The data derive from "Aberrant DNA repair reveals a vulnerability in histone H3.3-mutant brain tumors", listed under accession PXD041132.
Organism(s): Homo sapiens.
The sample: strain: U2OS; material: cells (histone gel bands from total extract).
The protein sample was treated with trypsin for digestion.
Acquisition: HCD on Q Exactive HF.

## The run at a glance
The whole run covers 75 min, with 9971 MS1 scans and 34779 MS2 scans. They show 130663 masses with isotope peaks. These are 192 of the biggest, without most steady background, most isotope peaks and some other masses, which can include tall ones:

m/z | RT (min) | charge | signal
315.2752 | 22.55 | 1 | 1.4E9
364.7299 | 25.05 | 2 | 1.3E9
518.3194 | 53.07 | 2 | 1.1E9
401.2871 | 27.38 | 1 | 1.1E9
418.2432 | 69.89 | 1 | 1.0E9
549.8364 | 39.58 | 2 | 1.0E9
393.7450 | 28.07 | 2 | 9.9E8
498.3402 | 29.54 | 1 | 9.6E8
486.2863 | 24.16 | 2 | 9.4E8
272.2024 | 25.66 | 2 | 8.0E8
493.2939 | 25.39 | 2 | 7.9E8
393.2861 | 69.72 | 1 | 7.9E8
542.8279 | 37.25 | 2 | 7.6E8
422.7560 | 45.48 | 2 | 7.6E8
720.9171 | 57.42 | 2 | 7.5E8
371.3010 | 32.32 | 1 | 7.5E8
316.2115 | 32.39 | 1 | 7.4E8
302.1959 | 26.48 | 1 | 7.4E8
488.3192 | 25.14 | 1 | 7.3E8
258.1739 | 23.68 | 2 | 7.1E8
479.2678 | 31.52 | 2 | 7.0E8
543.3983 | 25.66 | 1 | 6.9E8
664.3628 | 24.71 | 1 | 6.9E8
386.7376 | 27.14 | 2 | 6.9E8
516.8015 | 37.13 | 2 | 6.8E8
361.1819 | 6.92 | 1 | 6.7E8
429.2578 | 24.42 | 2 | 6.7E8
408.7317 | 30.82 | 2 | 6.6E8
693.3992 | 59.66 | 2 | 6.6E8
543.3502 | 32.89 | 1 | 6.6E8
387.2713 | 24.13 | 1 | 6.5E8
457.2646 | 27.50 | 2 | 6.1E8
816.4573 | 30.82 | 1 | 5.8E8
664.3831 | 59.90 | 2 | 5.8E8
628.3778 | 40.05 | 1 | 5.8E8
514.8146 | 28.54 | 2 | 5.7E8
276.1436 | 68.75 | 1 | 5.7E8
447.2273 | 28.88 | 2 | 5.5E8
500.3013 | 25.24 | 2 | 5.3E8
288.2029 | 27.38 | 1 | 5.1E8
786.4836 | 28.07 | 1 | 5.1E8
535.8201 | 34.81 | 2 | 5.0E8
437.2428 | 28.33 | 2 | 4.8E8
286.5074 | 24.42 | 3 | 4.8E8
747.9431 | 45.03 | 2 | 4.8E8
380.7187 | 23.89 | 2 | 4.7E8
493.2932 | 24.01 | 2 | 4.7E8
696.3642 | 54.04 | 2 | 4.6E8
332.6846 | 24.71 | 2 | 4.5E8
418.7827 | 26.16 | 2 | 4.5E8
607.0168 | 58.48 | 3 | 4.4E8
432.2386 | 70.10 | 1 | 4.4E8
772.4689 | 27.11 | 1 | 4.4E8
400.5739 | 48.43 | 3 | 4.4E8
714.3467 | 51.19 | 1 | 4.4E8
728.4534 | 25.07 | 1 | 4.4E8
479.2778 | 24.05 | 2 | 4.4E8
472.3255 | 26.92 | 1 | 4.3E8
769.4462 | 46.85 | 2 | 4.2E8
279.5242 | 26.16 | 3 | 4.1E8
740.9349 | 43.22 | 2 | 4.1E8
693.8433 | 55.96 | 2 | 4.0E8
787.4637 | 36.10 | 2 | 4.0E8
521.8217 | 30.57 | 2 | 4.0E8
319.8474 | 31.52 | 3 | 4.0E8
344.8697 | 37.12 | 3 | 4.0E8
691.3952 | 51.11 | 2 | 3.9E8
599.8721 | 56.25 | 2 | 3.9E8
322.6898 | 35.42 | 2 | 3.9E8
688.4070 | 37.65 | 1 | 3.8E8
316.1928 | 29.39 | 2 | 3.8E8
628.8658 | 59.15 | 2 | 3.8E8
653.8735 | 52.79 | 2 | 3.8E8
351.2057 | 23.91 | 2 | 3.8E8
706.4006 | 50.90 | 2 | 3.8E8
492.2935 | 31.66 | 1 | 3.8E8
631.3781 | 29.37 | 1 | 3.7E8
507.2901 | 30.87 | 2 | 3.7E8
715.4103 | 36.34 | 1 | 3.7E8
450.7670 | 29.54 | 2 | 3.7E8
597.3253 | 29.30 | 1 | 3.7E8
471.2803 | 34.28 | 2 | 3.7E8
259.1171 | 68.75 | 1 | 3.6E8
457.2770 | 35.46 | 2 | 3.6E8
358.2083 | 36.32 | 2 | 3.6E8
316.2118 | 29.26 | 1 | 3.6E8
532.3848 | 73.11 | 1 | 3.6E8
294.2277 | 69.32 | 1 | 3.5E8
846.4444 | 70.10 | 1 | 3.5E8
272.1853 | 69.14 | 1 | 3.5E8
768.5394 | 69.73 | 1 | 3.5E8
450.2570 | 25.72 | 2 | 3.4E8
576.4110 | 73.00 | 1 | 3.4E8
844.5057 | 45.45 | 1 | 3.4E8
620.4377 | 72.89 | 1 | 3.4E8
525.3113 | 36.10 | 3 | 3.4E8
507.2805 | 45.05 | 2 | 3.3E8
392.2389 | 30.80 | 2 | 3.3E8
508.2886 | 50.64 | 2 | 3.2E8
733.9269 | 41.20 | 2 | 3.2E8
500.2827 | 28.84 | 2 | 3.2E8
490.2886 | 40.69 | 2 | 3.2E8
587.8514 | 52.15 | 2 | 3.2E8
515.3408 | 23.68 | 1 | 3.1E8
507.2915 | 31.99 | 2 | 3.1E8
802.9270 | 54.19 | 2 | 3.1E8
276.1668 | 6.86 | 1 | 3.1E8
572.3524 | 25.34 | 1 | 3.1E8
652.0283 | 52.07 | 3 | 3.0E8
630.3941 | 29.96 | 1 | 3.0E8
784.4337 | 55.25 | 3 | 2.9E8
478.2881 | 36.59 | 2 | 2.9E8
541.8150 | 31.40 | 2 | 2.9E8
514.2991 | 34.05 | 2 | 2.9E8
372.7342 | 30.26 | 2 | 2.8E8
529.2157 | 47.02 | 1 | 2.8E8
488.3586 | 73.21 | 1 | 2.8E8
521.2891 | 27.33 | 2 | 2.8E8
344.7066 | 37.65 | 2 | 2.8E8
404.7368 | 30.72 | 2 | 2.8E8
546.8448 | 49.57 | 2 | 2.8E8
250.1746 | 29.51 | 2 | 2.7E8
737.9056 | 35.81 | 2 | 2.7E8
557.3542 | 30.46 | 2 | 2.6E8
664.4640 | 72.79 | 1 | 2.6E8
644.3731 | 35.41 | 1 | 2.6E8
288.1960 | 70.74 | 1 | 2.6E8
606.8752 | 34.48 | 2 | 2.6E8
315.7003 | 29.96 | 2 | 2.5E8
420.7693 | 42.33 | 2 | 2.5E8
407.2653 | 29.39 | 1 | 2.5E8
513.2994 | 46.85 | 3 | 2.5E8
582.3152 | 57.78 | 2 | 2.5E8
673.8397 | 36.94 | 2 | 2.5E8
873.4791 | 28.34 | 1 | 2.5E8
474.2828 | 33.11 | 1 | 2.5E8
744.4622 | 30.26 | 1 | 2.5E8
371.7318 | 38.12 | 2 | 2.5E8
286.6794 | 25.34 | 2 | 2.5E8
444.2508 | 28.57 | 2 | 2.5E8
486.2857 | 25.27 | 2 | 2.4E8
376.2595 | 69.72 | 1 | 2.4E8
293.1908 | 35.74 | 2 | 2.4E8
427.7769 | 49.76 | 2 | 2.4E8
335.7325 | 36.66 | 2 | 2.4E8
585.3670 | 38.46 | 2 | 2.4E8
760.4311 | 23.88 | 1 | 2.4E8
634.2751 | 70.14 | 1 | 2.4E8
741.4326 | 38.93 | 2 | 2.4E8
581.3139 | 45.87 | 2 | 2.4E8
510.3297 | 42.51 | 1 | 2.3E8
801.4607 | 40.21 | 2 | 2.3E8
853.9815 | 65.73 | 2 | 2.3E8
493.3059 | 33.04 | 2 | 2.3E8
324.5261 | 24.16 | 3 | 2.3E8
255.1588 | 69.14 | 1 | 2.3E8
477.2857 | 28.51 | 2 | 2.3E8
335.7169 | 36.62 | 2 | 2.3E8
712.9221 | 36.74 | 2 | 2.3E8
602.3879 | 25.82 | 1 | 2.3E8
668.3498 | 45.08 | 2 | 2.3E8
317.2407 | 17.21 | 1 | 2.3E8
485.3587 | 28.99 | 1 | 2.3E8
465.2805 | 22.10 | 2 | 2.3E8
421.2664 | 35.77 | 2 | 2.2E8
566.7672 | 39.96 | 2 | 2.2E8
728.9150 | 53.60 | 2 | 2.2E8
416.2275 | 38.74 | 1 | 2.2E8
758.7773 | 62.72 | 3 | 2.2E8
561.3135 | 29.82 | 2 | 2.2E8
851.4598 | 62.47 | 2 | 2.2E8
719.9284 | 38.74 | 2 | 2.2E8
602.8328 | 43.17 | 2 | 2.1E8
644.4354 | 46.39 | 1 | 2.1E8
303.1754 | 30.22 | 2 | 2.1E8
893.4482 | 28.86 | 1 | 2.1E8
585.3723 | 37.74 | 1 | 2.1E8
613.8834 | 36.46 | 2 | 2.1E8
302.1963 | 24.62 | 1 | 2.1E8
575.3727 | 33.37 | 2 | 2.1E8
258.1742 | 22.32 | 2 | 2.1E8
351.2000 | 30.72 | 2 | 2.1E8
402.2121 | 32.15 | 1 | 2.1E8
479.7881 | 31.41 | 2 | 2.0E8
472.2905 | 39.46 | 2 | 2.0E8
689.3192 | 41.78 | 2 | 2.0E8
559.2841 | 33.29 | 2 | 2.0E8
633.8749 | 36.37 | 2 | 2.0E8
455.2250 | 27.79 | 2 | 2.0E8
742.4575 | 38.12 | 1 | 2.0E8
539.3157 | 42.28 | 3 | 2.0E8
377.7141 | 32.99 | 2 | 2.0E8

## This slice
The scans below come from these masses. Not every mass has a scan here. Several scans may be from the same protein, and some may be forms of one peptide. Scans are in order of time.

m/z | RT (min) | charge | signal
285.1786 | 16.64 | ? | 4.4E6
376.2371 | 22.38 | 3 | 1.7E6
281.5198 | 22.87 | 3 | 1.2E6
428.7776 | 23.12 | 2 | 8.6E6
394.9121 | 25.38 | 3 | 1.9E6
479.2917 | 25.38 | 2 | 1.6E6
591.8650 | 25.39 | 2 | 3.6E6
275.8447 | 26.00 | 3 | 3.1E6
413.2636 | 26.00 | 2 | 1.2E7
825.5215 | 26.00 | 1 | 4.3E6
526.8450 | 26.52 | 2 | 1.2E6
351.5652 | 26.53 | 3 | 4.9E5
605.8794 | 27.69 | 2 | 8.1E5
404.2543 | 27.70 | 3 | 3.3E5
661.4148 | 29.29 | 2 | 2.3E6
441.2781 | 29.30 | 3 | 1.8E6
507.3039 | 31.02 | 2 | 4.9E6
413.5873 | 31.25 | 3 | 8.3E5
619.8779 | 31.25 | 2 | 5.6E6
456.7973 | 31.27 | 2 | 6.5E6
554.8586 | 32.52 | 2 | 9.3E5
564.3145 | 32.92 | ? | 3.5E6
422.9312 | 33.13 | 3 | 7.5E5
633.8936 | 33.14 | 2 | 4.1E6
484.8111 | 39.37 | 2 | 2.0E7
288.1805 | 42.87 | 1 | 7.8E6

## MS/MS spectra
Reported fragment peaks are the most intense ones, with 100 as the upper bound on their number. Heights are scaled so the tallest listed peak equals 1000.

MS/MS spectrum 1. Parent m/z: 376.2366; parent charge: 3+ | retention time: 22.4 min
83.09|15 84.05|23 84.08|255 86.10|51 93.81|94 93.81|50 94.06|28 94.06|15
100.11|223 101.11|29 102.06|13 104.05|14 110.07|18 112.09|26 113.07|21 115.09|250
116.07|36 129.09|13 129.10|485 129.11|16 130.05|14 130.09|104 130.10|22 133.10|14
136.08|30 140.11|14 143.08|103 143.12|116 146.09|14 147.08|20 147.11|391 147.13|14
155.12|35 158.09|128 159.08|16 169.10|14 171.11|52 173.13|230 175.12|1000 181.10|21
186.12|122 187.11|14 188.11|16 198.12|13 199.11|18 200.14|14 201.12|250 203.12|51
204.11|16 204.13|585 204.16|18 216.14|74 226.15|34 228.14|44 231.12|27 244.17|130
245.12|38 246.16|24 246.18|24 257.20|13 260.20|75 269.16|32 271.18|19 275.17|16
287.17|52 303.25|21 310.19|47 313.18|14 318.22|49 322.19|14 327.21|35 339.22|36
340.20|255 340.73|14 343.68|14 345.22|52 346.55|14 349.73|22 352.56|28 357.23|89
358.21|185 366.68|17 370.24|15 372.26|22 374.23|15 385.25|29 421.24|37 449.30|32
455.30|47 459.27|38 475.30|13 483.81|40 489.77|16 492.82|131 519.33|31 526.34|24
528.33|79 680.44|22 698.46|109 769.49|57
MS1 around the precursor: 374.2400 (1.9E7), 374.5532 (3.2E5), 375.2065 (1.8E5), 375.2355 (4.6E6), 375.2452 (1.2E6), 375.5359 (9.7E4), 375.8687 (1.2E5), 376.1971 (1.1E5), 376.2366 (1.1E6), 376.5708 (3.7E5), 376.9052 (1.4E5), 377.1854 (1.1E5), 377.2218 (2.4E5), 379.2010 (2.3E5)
Ions assigned:
147.11  y_1 +K
244.17  y_2 +P
372.26  y_3 +K
698.46  y_6 +PTK
349.73  y_6++
769.49  y_7 +A
385.25  y_7++
449.30  y_8++ +K
492.82  y_9++ +S
528.33  y_10++ +A
352.56  y_10+++
143.08  b_2 +AA
358.21  b_4 +SK
129.10  y_1-H2O
130.09  y_1-NH3
226.15  y_2-H2O
680.44  y_6-H2O
340.73  y_6-H2O++
483.81  y_9-H2O++
519.33  y_10-H2O++
115.09  a_2
370.24  precursor-H2O+++
269.16  internal ASK-H2O
287.17  internal ASK
327.21  internal PTK
455.30  internal PTKK
84.08  Imm-K-NH3
101.11  Imm-K
Possible identities:
* AASKAPTKKPK (very high)

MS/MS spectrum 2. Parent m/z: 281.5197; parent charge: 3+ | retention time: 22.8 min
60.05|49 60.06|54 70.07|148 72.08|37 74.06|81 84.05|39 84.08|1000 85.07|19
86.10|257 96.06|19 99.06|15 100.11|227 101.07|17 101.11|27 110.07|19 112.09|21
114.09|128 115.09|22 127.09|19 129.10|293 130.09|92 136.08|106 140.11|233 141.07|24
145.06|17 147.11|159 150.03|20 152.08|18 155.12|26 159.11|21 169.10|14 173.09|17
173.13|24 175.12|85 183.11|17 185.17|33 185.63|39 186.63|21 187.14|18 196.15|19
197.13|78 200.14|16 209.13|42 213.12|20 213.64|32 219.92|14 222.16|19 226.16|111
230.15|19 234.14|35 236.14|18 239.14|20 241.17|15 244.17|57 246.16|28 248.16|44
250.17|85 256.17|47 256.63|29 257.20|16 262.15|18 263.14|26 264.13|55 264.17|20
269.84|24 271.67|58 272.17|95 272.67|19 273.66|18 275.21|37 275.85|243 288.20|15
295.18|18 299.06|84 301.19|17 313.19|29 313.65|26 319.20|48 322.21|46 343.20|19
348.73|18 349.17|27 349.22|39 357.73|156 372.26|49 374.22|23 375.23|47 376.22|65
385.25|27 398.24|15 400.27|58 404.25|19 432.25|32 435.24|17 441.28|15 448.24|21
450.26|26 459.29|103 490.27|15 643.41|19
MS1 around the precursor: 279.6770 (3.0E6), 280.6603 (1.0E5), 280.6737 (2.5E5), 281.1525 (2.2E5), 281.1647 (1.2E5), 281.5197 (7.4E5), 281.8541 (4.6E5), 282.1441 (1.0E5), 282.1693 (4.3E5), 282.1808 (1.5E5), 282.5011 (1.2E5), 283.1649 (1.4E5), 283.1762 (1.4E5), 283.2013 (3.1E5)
Ions assigned:
147.11  y_1 +K
74.06  y_1++
275.21  y_2 +K
372.26  y_3 +P
186.63  y_3++
459.29  y_4 +S
230.15  y_4++
643.41  y_5 +K(prop)
322.21  y_5++
357.73  y_6++ +A
200.14  b_2 +KA
348.73  b_6++
129.10  y_1-H2O
130.09  y_1-NH3
257.20  y_2-H2O
441.28  y_4-H2O
349.22  y_6-NH3++
183.11  b_2-NH3
101.11  a_1
275.85  precursor-NH3+++
295.18  internal SPK-H2O
313.19  internal SPK
343.20  internal AK(prop)S
60.05  Imm-S
70.07  Imm-P
84.08  Imm-K-NH3
Possible identities:
* KAK(prop)SPKK (very low)
* KASK(prop)PKK (very low)
* K(prop)ASKPKK (very low)

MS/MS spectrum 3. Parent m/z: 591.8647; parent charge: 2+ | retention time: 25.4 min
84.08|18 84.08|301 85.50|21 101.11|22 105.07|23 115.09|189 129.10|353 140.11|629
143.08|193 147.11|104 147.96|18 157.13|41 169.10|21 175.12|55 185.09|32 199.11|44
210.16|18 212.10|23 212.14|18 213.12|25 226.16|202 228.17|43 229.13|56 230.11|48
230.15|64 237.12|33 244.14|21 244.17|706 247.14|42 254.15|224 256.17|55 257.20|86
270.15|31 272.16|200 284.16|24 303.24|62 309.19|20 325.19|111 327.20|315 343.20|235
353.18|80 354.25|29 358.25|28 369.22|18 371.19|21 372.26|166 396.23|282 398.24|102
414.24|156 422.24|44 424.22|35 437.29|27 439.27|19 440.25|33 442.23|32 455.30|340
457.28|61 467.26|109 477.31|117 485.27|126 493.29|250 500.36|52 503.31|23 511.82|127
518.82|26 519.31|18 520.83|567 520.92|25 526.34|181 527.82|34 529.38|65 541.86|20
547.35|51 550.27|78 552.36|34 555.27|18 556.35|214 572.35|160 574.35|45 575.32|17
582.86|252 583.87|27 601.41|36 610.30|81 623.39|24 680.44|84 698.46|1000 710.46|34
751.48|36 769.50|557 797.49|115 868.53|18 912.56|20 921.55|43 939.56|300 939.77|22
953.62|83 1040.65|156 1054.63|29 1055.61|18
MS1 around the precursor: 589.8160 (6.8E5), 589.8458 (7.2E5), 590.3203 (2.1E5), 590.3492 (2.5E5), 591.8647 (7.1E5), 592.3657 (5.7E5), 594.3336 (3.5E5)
Against scan 1, the neutral mass is about 56.03 Da heavier. Shared peaks include scan 1's b_2, y_1, y_2, y_3, y_6 and y_7. Moved by the same mass, divided by the ion's charge: scan 1's b_4 to 414.24, y_8++ to 477.31, y_9++ to 520.83, y_10++ to 556.35.
Ions assigned:
147.11  y_1 +K
244.17  y_2 +P
372.26  y_3 +K
500.36  y_4 +K
601.41  y_5 +T
698.46  y_6 +P
769.50  y_7 +A
953.62  y_8 +K(prop)
477.31  y_8++
1040.65  y_9 +S
520.83  y_9++
556.35  y_10++ +A
143.08  b_2 +AA
230.11  b_3 +S
414.24  b_4 +K(prop)
485.27  b_5 +A
939.56  b_9
518.82  b_10++ +P
129.10  y_1-H2O
226.16  y_2-H2O
354.25  y_3-H2O
680.44  y_6-H2O
751.48  y_7-H2O
511.82  y_9-H2O++
547.35  y_10-H2O++
212.10  b_3-H2O
396.23  b_4-H2O
467.26  b_5-H2O
921.55  b_9-H2O
115.09  a_2
457.28  a_5
582.86  precursor-H2O++
169.10  internal AP
199.11  internal PT
212.14  internal TK-H2O
228.17  internal K(prop)A-CO
230.15  internal TK
254.15  internal SK(prop)-H2O
256.17  internal K(prop)A
257.20  internal KK
270.15  internal APT
272.16  internal SK(prop)
309.19  internal PTK-H2O
325.19  internal ASK(prop)-H2O
327.20  internal PTK
343.20  internal ASK(prop)
358.25  internal TKK
398.24  internal APTK
440.25  internal SK(prop)AP
455.30  internal PTKK
552.36  internal PTKKP
84.08  Imm-K-NH3
101.11  Imm-K
Possible identities:
* AASK(prop)APTKKPK (high)

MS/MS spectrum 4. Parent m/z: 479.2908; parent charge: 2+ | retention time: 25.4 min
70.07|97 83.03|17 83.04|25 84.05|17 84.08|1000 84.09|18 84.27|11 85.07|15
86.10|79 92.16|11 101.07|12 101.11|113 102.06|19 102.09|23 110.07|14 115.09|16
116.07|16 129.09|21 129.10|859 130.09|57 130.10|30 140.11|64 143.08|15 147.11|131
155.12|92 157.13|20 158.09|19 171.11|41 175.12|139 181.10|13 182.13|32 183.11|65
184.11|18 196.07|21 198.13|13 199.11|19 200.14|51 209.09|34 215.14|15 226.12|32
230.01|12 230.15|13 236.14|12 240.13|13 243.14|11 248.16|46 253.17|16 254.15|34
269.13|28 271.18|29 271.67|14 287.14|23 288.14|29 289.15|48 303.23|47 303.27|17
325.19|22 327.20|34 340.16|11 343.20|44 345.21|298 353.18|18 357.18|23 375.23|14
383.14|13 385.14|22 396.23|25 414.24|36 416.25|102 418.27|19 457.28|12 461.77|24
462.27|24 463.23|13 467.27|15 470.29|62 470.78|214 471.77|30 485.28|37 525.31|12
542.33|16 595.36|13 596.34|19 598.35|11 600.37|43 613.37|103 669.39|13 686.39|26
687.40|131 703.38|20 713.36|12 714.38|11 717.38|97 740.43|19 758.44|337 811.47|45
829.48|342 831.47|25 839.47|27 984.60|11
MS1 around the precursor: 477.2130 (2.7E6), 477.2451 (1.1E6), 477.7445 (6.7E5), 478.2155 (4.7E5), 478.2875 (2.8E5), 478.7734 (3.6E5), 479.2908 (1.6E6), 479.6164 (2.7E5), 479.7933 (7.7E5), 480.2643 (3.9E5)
Ions assigned:
147.11  y_1 +K
248.16  y_2 +T
345.21  y_3 +P
416.25  y_4 +A
600.37  y_5 +K(prop)
687.40  y_6 +S
758.44  y_7 +A
829.48  y_8 +A
200.14  b_2 +KA
271.18  b_3 +A
542.33  b_5 +SK(prop)
271.67  b_5++
613.37  b_6 +A
811.47  b_8 +PT
129.10  y_1-H2O
130.09  y_1-NH3
230.15  y_2-H2O
327.20  y_3-H2O
669.39  y_6-H2O
740.43  y_7-H2O
182.13  b_2-H2O
183.11  b_2-NH3
253.17  b_3-H2O
254.15  b_3-NH3
525.31  b_5-NH3
595.36  b_6-H2O
596.34  b_6-NH3
101.11  a_1
470.29  precursor-H2O++
470.78  precursor-NH3++
115.09  internal AA-CO
143.08  internal AA
171.11  internal PT-CO
181.10  internal PT-H2O
199.11  internal PT
325.19  internal ASK(prop)-H2O
343.20  internal ASK(prop)
414.24  internal AASK(prop)
70.07  Imm-P
84.08  Imm-K-NH3
Possible identities:
* KAASK(prop)APTK (high)

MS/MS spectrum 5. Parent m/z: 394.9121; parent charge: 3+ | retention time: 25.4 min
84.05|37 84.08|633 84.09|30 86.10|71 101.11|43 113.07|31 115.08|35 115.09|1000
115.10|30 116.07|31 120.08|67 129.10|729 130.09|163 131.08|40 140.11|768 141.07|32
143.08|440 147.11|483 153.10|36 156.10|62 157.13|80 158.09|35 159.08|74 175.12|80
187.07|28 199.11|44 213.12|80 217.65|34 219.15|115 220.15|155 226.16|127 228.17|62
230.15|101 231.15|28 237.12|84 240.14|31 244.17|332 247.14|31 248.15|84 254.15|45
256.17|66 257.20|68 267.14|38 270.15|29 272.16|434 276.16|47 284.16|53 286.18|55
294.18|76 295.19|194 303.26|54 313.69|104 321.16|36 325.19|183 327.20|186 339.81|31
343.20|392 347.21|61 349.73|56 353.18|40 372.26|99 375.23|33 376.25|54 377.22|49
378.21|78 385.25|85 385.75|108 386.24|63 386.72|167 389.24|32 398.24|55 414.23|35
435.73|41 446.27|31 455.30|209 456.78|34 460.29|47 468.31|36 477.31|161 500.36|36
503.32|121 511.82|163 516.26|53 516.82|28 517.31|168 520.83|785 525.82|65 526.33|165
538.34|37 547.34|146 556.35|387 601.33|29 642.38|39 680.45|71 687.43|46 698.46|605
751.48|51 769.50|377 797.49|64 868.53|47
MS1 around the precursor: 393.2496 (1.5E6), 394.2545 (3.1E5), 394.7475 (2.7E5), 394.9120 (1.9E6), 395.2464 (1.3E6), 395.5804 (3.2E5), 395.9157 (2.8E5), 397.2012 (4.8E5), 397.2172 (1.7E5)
The same neutral mass as scan 3, in a different charge state and at about the same time. Recurring here: that scan's y_2, y_3, y_4, y_6, y_7, y_8++, y_9++ and y_10++.
Ions assigned:
147.11  y_1 +K
244.17  y_2 +P
372.26  y_3 +K
500.36  y_4 +K
698.46  y_6 +PT
349.73  y_6++
769.50  y_7 +A
385.25  y_7++
477.31  y_8++ +K(prop)
520.83  y_9++ +S
556.35  y_10++ +A
143.08  b_2 +AA
414.23  b_4 +SK(prop)
129.10  y_1-H2O
130.09  y_1-NH3
226.16  y_2-H2O
680.45  y_6-H2O
751.48  y_7-H2O
376.25  y_7-H2O++
468.31  y_8-H2O++
511.82  y_9-H2O++
547.34  y_10-H2O++
199.11  b_4-NH3++
115.09  a_2
386.24  a_4
131.08  internal AS-CO
141.07  internal AS-H2O
159.08  internal AS
228.17  internal K(prop)A-CO
230.15  internal TK
254.15  internal SK(prop)-H2O
256.17  internal K(prop)A
257.20  internal KK
270.15  internal APT
272.16  internal SK(prop)
325.19  internal ASK(prop)-H2O
327.20  internal PTK
343.20  internal ASK(prop)
398.24  internal APTK
455.30  internal PTKK
84.08  Imm-K-NH3
101.11  Imm-K
Possible identities:
* AASK(prop)APTKKPK (high)

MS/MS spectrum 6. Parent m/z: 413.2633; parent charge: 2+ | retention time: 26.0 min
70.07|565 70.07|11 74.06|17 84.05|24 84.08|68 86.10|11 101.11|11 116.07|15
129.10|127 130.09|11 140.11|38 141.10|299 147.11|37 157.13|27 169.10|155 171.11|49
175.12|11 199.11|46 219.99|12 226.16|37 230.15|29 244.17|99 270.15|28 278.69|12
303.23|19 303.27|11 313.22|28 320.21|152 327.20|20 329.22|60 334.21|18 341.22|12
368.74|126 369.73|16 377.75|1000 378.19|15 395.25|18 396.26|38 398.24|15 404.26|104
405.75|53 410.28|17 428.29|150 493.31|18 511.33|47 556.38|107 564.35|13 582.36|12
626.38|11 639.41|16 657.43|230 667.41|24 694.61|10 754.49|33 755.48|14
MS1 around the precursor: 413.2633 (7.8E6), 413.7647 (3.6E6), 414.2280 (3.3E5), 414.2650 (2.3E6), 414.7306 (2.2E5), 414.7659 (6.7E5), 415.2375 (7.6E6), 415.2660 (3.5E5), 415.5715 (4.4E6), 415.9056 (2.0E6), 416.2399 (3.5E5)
Compared with scan 5, the neutral mass is about 357.20 Da lighter. The peaks in common include that scan's y_1 and y_2. Moved by the same mass, divided by the ion's charge: that scan's y_10++ to 377.75 (y_6++ here).
Ions assigned:
147.11  y_1 +K
244.17  y_2 +P
428.29  y_3 +K(prop)
556.38  y_4 +K
278.69  y_4++
657.43  y_5 +T
329.22  y_5++
754.49  y_6 +P
377.75  y_6++
169.10  b_2 +AP
270.15  b_3 +T
398.24  b_4 +K
582.36  b_5 +K(prop)
129.10  y_1-H2O
130.09  y_1-NH3
226.16  y_2-H2O
410.28  y_3-H2O
639.41  y_5-H2O
320.21  y_5-H2O++
368.74  y_6-H2O++
564.35  b_5-H2O
141.10  a_2
404.26  precursor-H2O++
171.11  internal PT-CO
199.11  internal PT
230.15  internal TK
313.22  internal KK(prop)
327.20  internal PTK
511.33  internal PTKK(prop)
70.07  Imm-P
74.06  Imm-T
84.08  Imm-K-NH3
101.11  Imm-K
Possible identities:
* APTKK(prop)PK (high)

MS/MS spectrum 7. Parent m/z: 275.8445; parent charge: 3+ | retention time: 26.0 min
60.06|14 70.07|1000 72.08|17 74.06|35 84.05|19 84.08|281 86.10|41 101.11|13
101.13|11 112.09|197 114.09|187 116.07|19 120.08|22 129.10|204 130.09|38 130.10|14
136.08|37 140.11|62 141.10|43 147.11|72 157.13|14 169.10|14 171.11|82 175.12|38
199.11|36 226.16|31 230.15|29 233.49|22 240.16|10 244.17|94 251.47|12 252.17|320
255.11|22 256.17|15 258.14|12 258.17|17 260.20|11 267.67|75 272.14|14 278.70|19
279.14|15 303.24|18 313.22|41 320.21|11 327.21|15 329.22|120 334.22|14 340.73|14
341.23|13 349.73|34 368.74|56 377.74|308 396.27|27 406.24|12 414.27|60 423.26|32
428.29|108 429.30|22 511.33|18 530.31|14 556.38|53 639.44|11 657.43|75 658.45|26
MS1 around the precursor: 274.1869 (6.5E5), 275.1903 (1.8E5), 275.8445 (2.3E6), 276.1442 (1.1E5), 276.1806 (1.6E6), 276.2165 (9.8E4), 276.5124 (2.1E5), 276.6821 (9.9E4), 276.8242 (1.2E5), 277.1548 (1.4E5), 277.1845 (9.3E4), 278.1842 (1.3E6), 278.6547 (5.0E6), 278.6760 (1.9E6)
The same neutral mass as scan 6, in a different charge state and at about the same time. Shared peaks include scan 6's y_1, y_2, y_3, y_4, y_4++, y_5, y_5++ and y_6++.
Ions assigned:
147.11  y_1 +K
74.06  y_1++
244.17  y_2 +P
428.29  y_3 +K(prop)
556.38  y_4 +K
278.70  y_4++
657.43  y_5 +T
329.22  y_5++
377.74  y_6++ +P
252.17  y_6+++
169.10  b_2 +AP
129.10  y_1-H2O
130.09  y_1-NH3
226.16  y_2-H2O
320.21  y_5-H2O++
368.74  y_6-H2O++
141.10  a_2
171.11  internal PT-CO
199.11  internal PT
230.15  internal TK
313.22  internal KK(prop)
327.21  internal PTK
414.27  internal TKK(prop)
70.07  Imm-P
84.08  Imm-K-NH3
101.11  Imm-K
Possible identities:
* APTKK(prop)PK (high)

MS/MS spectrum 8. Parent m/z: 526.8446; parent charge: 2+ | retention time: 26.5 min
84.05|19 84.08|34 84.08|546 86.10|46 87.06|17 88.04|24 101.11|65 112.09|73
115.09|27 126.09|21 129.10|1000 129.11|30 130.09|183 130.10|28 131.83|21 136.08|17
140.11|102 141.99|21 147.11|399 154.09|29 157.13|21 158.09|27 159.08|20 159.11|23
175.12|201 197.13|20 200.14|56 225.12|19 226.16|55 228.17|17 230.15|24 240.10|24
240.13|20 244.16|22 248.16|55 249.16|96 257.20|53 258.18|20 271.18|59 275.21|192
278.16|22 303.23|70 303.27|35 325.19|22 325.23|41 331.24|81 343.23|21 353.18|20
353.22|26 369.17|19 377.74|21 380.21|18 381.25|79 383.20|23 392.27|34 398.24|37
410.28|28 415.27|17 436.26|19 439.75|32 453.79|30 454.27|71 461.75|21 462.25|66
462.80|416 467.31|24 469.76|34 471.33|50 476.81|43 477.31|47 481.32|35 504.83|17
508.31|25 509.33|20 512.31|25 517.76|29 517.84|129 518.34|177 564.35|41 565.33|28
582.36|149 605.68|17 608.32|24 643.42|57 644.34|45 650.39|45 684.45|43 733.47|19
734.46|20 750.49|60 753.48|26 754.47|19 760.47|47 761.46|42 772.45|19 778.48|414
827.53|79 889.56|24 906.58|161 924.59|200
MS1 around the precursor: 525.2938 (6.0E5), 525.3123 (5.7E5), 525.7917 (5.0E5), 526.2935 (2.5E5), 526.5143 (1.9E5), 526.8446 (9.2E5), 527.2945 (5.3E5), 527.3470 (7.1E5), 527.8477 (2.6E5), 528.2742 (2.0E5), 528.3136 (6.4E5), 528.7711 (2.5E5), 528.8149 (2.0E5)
Ions assigned:
147.11  y_1 +K
275.21  y_2 +K
471.33  y_4 +PV
643.42  y_6 +AT
827.53  y_7 +K(prop)
924.59  y_8 +P
462.80  y_8++
226.16  b_2 +KP
410.28  b_3 +K(prop)
481.32  b_4 +A
582.36  b_5 +T
778.48  b_7 +PV
906.58  b_8 +K
453.79  b_8++
129.10  y_1-H2O
130.09  y_1-NH3
257.20  y_2-H2O
258.18  y_2-NH3
392.27  b_3-H2O
564.35  b_5-H2O
565.33  b_5-NH3
760.47  b_7-H2O
761.46  b_7-NH3
889.56  b_8-NH3
101.11  a_1
750.49  a_7
517.84  precursor-H2O++
518.34  precursor-NH3++
197.13  internal PV
228.17  internal VK
325.23  internal PVK
353.22  internal PK(prop)A
454.27  internal PK(prop)AT
650.39  internal PK(prop)ATPV
84.08  Imm-K-NH3
Possible identities:
* KPK(prop)ATPVKK (high)

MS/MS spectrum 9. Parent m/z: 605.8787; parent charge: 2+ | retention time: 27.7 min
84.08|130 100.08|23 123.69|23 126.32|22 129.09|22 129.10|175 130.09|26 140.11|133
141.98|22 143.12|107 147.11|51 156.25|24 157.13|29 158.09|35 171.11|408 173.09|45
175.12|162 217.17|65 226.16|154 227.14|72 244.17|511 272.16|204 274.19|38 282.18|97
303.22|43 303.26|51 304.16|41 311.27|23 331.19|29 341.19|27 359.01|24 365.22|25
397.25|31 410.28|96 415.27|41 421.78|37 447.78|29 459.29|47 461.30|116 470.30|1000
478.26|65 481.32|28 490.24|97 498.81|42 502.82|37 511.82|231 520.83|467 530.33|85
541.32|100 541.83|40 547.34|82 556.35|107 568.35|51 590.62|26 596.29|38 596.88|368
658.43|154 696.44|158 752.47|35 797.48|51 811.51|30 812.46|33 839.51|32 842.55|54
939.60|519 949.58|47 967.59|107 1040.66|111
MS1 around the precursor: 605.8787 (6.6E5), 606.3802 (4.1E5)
Ions assigned:
147.11  y_1 +K
244.17  y_2 +P
459.29  y_4 +SK
530.33  y_5 +A
658.43  y_6 +K
842.55  y_7 +K(prop)
421.78  y_7++
939.60  y_8 +P
470.30  y_8++
1040.66  y_9 +T
520.83  y_9++
556.35  y_10++ +A
171.11  b_2 +VA
272.16  b_3 +T
752.47  b_7
839.51  b_8 +S
967.59  b_9 +K
129.10  y_1-H2O
130.09  y_1-NH3
226.16  y_2-H2O
227.14  y_2-NH3
461.30  y_8-H2O++
511.82  y_9-H2O++
547.34  y_10-H2O++
949.58  b_9-H2O
143.12  a_2
596.88  precursor-H2O++
173.09  internal AT
282.18  internal PK(prop)
410.28  internal PK(prop)K
415.27  internal KASK
481.32  internal PK(prop)KA
568.35  internal PK(prop)KAS
696.44  internal PK(prop)KASK
84.08  Imm-K-NH3
Possible identities:
* VATPK(prop)KASKPK (high)

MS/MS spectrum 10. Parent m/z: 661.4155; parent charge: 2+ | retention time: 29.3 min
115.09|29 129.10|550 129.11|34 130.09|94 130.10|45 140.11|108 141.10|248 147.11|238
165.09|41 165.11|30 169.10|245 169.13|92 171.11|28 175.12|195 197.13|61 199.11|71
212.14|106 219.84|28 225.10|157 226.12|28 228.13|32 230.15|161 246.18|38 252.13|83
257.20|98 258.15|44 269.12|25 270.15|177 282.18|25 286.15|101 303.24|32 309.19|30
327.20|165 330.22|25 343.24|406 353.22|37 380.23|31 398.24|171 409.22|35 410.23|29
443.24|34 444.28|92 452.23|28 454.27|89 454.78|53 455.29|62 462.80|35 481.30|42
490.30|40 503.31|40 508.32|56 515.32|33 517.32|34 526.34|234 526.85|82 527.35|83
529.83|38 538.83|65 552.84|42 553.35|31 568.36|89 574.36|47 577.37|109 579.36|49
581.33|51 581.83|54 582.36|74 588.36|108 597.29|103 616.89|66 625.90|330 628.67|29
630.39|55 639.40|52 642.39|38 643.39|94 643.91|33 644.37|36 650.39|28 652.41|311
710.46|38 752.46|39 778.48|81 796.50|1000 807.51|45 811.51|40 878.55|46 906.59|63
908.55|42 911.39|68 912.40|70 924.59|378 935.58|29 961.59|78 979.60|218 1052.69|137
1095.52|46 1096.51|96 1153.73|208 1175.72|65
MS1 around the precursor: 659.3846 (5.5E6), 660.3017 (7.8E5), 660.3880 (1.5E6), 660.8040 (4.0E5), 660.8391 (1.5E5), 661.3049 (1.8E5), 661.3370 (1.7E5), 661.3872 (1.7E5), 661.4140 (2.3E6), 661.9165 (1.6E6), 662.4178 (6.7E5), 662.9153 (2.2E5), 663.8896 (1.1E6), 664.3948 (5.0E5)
Relative to scan 6, the neutral mass is about 496.30 Da heavier. The peaks in common include that scan's b_2, b_3, b_4 and y_1. Moved by the same mass, divided by the ion's charge: scan 6's y_3 to 924.59 (y_8 here), y_4 to 1052.69 (y_9 here), y_4++ to 526.85 (y_9++ here), y_5 to 1153.73 (y_10 here), y_5++ to 577.37 (y_10++ here).
Ions assigned:
147.11  y_1 +K
246.18  y_2 +V
343.24  y_3 +P
444.28  y_4 +T
515.32  y_5 +A
796.50  y_7 +PK(prop)
924.59  y_8 +K
462.80  y_8++
1052.69  y_9 +K
526.85  y_9++
1153.73  y_10 +T
577.37  y_10++
625.90  y_11++ +P
169.10  b_2 +AP
270.15  b_3 +T
398.24  b_4 +K
526.34  b_5 +K
807.51  b_7 +PK(prop)
878.55  b_8 +A
979.60  b_9 +T
490.30  b_9++
538.83  b_10++ +P
1175.72  b_11 +V
588.36  b_11++
129.10  y_1-H2O
130.09  y_1-NH3
778.48  y_7-H2O
906.59  y_8-H2O
568.36  y_10-H2O++
616.89  y_11-H2O++
252.13  b_3-H2O
380.23  b_4-H2O
508.32  b_5-H2O
961.59  b_9-H2O
481.30  b_9-H2O++
529.83  b_10-H2O++
579.36  b_11-H2O++
141.10  a_2
652.41  precursor-H2O++
169.13  internal PV-CO
171.11  internal PT-CO
197.13  internal PV
199.11  internal PT
212.14  internal TK-H2O
230.15  internal TK
257.20  internal KK
282.18  internal PK(prop)
309.19  internal PTK-H2O
327.20  internal PTK
353.22  internal PK(prop)A
454.27  internal PK(prop)AT
650.39  internal PK(prop)ATPV
527.35  y_9++ isotope
Possible identities:
* APTKKPK(prop)ATPVK (high)

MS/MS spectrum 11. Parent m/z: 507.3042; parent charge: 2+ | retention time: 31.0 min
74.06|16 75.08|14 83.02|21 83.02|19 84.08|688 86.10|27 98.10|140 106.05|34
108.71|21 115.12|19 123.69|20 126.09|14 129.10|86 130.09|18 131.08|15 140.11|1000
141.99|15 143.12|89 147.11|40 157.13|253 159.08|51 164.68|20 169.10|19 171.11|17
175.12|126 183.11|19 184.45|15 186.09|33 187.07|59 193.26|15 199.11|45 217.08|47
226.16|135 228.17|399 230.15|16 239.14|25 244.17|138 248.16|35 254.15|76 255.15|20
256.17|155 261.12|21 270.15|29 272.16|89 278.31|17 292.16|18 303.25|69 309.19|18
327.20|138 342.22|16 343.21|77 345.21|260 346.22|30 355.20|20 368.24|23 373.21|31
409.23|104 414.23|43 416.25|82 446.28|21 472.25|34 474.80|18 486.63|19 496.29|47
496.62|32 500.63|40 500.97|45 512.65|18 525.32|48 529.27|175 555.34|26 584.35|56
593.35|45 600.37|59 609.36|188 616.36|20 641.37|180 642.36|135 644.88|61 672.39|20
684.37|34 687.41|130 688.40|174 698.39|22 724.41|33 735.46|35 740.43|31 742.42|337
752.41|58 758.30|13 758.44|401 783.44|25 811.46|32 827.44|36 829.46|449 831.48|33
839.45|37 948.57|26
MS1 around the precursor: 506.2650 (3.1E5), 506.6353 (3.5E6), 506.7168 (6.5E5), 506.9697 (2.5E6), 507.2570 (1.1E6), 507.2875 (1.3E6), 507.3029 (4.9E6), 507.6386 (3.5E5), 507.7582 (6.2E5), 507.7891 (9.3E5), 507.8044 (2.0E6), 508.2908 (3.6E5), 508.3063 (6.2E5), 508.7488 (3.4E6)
Compared with scan 4, this peptide measures about 56.03 Da heavier. Recurring here: scan 4's y_1, y_2, y_3, y_4, y_5, y_6 and y_7. Shifted by that mass: scan 4's b_2 to 256.17, b_3 to 327.20.
Ions assigned:
147.11  y_1 +K
248.16  y_2 +T
345.21  y_3 +P
416.25  y_4 +A
600.37  y_5 +K(prop)
687.41  y_6 +S
758.44  y_7 +A
256.17  b_2 +K(prop)A
327.20  b_3 +A
414.23  b_4 +S
129.10  y_1-H2O
130.09  y_1-NH3
230.15  y_2-H2O
740.43  y_7-H2O
811.46  y_8-H2O
239.14  b_2-NH3
309.19  b_3-H2O
199.11  b_4-NH3++
157.13  a_1
228.17  a_2
270.15  internal APT
74.06  Imm-T
84.08  Imm-K-NH3
Possible identities:
* K(prop)AASK(prop)APTK (high)

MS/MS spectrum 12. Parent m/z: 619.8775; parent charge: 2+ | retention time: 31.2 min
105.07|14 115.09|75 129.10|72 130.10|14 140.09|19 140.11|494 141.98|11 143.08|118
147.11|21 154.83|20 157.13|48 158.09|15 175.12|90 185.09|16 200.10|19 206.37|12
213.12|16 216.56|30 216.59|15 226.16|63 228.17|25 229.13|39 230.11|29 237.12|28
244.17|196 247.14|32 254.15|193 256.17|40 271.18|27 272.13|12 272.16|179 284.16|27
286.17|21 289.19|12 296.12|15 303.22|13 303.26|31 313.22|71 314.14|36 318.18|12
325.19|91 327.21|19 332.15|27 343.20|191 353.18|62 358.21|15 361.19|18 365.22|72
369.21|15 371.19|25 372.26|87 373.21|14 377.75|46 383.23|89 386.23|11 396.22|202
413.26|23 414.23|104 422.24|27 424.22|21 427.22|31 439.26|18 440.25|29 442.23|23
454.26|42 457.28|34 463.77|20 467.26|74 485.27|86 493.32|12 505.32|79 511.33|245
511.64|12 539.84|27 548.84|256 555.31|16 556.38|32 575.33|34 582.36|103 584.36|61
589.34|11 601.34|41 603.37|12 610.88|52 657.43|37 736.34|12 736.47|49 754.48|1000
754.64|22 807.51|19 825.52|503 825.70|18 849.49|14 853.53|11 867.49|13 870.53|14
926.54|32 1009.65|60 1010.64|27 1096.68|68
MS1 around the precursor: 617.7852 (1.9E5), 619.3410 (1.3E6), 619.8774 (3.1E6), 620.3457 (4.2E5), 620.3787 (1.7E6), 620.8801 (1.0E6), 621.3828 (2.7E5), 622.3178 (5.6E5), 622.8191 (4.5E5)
Against scan 3, this peptide measures about 56.03 Da heavier. Recurring here: that scan's b_2, b_3, b_4, b_5, y_1, y_2 and y_3. Moved by the same mass, divided by the ion's charge: that scan's y_4 to 556.38, y_5 to 657.43, y_6 to 754.48, y_7 to 825.52, y_8++ to 505.32.
Ions assigned:
147.11  y_1 +K
244.17  y_2 +P
372.26  y_3 +K
556.38  y_4 +K(prop)
657.43  y_5 +T
754.48  y_6 +P
377.75  y_6++
825.52  y_7 +A
413.26  y_7++
505.32  y_8++ +K(prop)
1096.68  y_9 +S
548.84  y_9++
584.36  y_10++ +A
143.08  b_2 +AA
230.11  b_3 +S
414.23  b_4 +K(prop)
485.27  b_5 +A
867.49  b_8 +PTK(prop)
129.10  y_1-H2O
226.16  y_2-H2O
736.47  y_6-H2O
807.51  y_7-H2O
539.84  y_9-H2O++
396.22  b_4-H2O
467.26  b_5-H2O
849.49  b_8-H2O
115.09  a_2
457.28  a_5
610.88  precursor-H2O++
228.17  internal K(prop)A-CO
254.15  internal SK(prop)-H2O
256.17  internal K(prop)A
272.16  internal SK(prop)
286.17  internal TK(prop)
313.22  internal K(prop)K
325.19  internal ASK(prop)-H2O
343.20  internal ASK(prop)
365.22  internal PTK(prop)-H2O
383.23  internal PTK(prop)
440.25  internal SK(prop)AP
454.26  internal K(prop)APT
511.33  internal PTK(prop)K
Possible identities:
* AASK(prop)APTK(prop)KPK (high)

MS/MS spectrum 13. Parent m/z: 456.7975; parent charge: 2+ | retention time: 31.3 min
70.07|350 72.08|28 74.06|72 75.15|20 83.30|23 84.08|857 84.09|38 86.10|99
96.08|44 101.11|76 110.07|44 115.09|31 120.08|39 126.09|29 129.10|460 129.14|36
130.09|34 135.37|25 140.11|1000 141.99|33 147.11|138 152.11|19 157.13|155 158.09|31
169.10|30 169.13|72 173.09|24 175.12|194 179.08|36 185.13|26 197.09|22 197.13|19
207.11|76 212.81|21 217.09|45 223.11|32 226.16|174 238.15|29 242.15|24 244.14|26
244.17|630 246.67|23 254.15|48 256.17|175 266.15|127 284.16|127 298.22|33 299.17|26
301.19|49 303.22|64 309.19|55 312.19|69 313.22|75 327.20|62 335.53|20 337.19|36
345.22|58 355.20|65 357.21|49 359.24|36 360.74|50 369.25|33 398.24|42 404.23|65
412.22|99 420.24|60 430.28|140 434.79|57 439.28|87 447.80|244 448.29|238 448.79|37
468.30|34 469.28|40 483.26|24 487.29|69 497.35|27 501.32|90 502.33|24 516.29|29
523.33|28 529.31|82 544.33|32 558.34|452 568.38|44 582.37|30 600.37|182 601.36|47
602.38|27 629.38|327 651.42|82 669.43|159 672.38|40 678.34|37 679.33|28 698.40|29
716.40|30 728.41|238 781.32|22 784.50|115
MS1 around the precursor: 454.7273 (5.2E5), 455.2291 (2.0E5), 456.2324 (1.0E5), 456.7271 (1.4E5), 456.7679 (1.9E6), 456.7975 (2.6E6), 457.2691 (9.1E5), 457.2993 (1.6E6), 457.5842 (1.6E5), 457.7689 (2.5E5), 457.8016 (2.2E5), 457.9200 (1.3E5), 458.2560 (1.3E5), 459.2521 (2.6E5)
Ions assigned:
147.11  y_1 +K
244.17  y_2 +P
345.22  y_3 +T
487.29  y_5 +AA
600.37  y_6 +L
784.50  y_7 +K(prop)
313.22  b_2 +KK(prop)
497.35  b_4 +LA
568.38  b_5 +A
669.43  b_6 +T
129.10  y_1-H2O
130.09  y_1-NH3
226.16  y_2-H2O
327.20  y_3-H2O
398.24  y_4-H2O
469.28  y_5-H2O
582.37  y_6-H2O
651.42  b_6-H2O
101.11  a_1
447.80  precursor-H2O++
448.29  precursor-NH3++
256.17  internal LAA
357.21  internal LAAT
369.25  internal K(prop)LA
70.07  Imm-P
74.06  Imm-T
84.08  Imm-K-NH3
86.10  Imm-L/I
Possible identities:
* KK(prop)LAATPK (moderate)
* K(prop)KLAATPK (very low)
The peaks do not settle the modification site.

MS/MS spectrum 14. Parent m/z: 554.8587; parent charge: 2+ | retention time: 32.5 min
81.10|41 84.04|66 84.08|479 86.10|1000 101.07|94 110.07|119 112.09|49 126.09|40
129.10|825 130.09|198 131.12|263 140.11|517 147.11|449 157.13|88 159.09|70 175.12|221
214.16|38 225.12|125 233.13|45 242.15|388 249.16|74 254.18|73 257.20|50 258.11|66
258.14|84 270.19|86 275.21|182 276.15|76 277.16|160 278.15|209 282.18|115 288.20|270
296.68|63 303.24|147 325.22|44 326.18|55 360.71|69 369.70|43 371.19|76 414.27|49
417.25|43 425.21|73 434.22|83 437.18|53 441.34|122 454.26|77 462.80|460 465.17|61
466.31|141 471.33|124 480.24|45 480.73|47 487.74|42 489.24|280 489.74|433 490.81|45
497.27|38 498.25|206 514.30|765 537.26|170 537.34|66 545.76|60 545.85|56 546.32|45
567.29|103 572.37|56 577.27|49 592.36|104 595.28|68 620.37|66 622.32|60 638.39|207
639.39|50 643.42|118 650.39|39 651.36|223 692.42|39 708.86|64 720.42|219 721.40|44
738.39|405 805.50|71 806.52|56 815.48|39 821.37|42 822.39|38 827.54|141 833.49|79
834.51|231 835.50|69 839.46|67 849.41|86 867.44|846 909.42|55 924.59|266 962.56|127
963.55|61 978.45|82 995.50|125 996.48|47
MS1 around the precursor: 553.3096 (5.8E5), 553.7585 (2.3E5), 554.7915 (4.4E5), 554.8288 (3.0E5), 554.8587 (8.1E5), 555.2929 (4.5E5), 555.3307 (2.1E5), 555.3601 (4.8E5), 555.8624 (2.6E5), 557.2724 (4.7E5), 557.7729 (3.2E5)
Relative to scan 8, the neutral mass is about 56.03 Da heavier. Shared peaks include that scan's y_1, y_2, y_4, y_6, y_7, y_8 and y_8++. Moved by the same mass: that scan's b_2 to 282.18, b_3 to 466.31, b_4 to 537.34, b_5 to 638.39, b_7 to 834.51.
Ions assigned:
147.11  y_1 +K
275.21  y_2 +K
471.33  y_4 +PV
572.37  y_5 +T
643.42  y_6 +A
827.54  y_7 +K(prop)
414.27  y_7++
924.59  y_8 +P
462.80  y_8++
282.18  b_2 +K(prop)P
466.31  b_3 +K(prop)
537.34  b_4 +A
638.39  b_5 +T
834.51  b_7 +PV
129.10  y_1-H2O
130.09  y_1-NH3
257.20  y_2-H2O
620.37  b_5-H2O
157.13  a_1
254.18  a_2
806.52  a_7
545.85  precursor-H2O++
325.22  internal PVK
454.26  internal PK(prop)AT
650.39  internal PK(prop)ATPV
84.08  Imm-K-NH3
Possible identities:
* K(prop)PK(prop)ATPVKK (high)
* (prop)-KPK(prop)ATPVKK (very low)
The peaks do not settle the modification site.

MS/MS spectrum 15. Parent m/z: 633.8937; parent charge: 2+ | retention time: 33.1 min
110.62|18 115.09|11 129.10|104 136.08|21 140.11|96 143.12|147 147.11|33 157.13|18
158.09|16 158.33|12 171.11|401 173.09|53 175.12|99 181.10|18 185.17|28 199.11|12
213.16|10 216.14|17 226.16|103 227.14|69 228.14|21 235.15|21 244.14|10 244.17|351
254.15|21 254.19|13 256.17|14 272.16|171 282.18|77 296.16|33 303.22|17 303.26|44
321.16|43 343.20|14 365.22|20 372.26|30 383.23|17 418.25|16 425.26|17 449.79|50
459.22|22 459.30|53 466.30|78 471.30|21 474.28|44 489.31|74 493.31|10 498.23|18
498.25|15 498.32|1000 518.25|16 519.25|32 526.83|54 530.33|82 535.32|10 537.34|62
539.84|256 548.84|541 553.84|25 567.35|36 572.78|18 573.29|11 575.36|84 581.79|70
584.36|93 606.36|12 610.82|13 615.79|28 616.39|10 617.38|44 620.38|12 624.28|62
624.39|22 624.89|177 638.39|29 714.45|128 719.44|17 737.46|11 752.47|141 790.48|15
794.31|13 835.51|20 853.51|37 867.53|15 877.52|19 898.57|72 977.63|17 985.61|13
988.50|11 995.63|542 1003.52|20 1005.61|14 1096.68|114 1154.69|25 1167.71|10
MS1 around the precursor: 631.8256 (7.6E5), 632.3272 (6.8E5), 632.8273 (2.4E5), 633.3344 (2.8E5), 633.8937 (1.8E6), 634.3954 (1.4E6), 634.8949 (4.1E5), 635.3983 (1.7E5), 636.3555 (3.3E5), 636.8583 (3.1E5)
Compared with scan 9, the neutral mass is about 56.03 Da heavier. The peaks in common include scan 9's b_2, b_3, y_1, y_2, y_4 and y_5. Moved by the same mass, divided by the ion's charge: scan 9's y_6 to 714.45, y_7 to 898.57, y_7++ to 449.79, y_8 to 995.63, y_8++ to 498.32.
Ions assigned:
147.11  y_1 +K
244.17  y_2 +P
372.26  y_3 +K
459.30  y_4 +S
530.33  y_5 +A
714.45  y_6 +K(prop)
898.57  y_7 +K(prop)
449.79  y_7++
995.63  y_8 +P
498.32  y_8++
1096.68  y_9 +T
548.84  y_9++
1167.71  y_10 +A
584.36  y_10++
171.11  b_2 +VA
272.16  b_3 +T
737.46  b_6 +PK(prop)K(prop)
129.10  y_1-H2O
226.16  y_2-H2O
227.14  y_2-NH3
489.31  y_8-H2O++
539.84  y_9-H2O++
575.36  y_10-H2O++
254.15  b_3-H2O
535.32  b_5-H2O
719.44  b_6-H2O
790.48  b_7-H2O
877.52  b_8-H2O
1005.61  b_9-H2O
143.12  a_2
624.89  precursor-H2O++
173.09  internal AT
181.10  internal TP-H2O
199.11  internal TP
216.14  internal SK
254.19  internal PK(prop)-CO
256.17  internal K(prop)A
282.18  internal PK(prop)
343.20  internal K(prop)AS
365.22  internal TPK(prop)-H2O
383.23  internal TPK(prop)
466.30  internal PK(prop)K(prop)
471.30  internal K(prop)ASK
537.34  internal PK(prop)K(prop)A
567.35  internal TPK(prop)K(prop)
752.47  internal PK(prop)K(prop)ASK
Possible identities:
* VATPK(prop)K(prop)ASKPK (high)

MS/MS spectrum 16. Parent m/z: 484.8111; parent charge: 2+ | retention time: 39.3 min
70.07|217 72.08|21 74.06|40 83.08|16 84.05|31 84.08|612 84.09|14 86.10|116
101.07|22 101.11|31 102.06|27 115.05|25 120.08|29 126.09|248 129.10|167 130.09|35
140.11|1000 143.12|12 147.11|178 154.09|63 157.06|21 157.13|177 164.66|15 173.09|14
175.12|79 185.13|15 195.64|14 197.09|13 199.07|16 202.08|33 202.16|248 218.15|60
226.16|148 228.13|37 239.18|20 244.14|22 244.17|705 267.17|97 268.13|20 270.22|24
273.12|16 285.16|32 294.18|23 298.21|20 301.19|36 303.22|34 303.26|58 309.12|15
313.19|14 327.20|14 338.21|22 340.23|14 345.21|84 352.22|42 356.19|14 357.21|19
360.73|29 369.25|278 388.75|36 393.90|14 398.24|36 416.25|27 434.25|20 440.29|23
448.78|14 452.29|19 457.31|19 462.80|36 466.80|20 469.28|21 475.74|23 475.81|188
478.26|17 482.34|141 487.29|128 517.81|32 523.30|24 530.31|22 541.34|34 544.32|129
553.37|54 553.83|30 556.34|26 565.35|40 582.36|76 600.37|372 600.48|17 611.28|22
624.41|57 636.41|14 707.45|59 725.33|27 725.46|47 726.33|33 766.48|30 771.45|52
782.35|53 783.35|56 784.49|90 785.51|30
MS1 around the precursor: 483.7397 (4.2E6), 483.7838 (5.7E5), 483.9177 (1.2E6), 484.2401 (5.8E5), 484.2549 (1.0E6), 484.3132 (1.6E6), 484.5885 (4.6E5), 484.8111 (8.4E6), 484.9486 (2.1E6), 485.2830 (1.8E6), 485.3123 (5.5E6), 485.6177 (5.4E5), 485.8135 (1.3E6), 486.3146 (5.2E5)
Ions assigned:
147.11  y_1 +K
244.17  y_2 +P
345.21  y_3 +T
416.25  y_4 +A
487.29  y_5 +A
600.37  y_6 +L
784.49  y_7 +K(prop)
369.25  b_2 +K(prop)K(prop)
482.34  b_3 +L
624.41  b_5 +AA
725.46  b_6 +T
129.10  y_1-H2O
130.09  y_1-NH3
226.16  y_2-H2O
327.20  y_3-H2O
398.24  y_4-H2O
469.28  y_5-H2O
582.36  y_6-H2O
766.48  y_7-H2O
352.22  b_2-NH3
707.45  b_6-H2O
157.13  a_1
475.81  precursor-H2O++
173.09  internal AT
185.13  internal LA
270.22  internal K(prop)L-CO
298.21  internal K(prop)L
357.21  internal LAAT
440.29  internal K(prop)LAA
70.07  Imm-P
74.06  Imm-T
84.08  Imm-K-NH3
86.10  Imm-L/I
101.11  Imm-K
Possible identities:
* K(prop)K(prop)LAATPK (moderate)
* (prop)-KK(prop)LAATPK (very low)
The peaks do not settle the modification site.

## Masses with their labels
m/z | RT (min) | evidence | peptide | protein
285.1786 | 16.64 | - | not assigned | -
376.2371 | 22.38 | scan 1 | AASKAPTKKPK | H1-0
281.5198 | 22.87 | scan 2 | KAK(prop)SPKK (only a guess) | -
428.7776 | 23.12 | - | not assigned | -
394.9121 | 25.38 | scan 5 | AASK(prop)APTKKPK | H1-0
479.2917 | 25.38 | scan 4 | KAASK(prop)APTK | H1-0
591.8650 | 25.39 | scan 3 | AASK(prop)APTKKPK | H1-0
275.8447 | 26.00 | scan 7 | APTKK(prop)PK | H1-0
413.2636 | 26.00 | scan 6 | APTKK(prop)PK | H1-0
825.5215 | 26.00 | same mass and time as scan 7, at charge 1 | APTKK(prop)PK | H1-0
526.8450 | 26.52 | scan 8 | KPK(prop)ATPVKK | H1-0
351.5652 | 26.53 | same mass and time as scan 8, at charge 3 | KPK(prop)ATPVKK | H1-0
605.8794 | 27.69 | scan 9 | VATPK(prop)KASKPK | H1-0
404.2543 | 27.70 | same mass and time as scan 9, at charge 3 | VATPK(prop)KASKPK | H1-0
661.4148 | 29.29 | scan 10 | APTKKPK(prop)ATPVK | H1-0
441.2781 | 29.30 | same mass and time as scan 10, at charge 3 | APTKKPK(prop)ATPVK | H1-0
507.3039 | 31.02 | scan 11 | K(prop)AASK(prop)APTK | H1-0
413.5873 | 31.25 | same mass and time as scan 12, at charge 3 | AASK(prop)APTK(prop)KPK | H1-0
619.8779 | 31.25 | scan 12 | AASK(prop)APTK(prop)KPK | H1-0
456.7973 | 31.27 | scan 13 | KK(prop)LAATPK (site uncertain) | H1-0
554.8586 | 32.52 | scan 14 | K(prop)PK(prop)ATPVKK (site uncertain) | H1-0
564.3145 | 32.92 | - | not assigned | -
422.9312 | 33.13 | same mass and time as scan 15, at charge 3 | VATPK(prop)K(prop)ASKPK | H1-0
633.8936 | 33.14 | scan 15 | VATPK(prop)K(prop)ASKPK | H1-0
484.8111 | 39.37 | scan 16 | K(prop)K(prop)LAATPK (site uncertain) | H1-0
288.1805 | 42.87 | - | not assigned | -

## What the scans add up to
- Scans 1, 3, 4, 5, 6, 7, 8, 9, 10, 11, 12, 13, 14, 15 and 16: 7 peptides of Histone H1.0 (H1-0, P07305). These scans cover residues 117-145 and 148-155 of its 194 residues.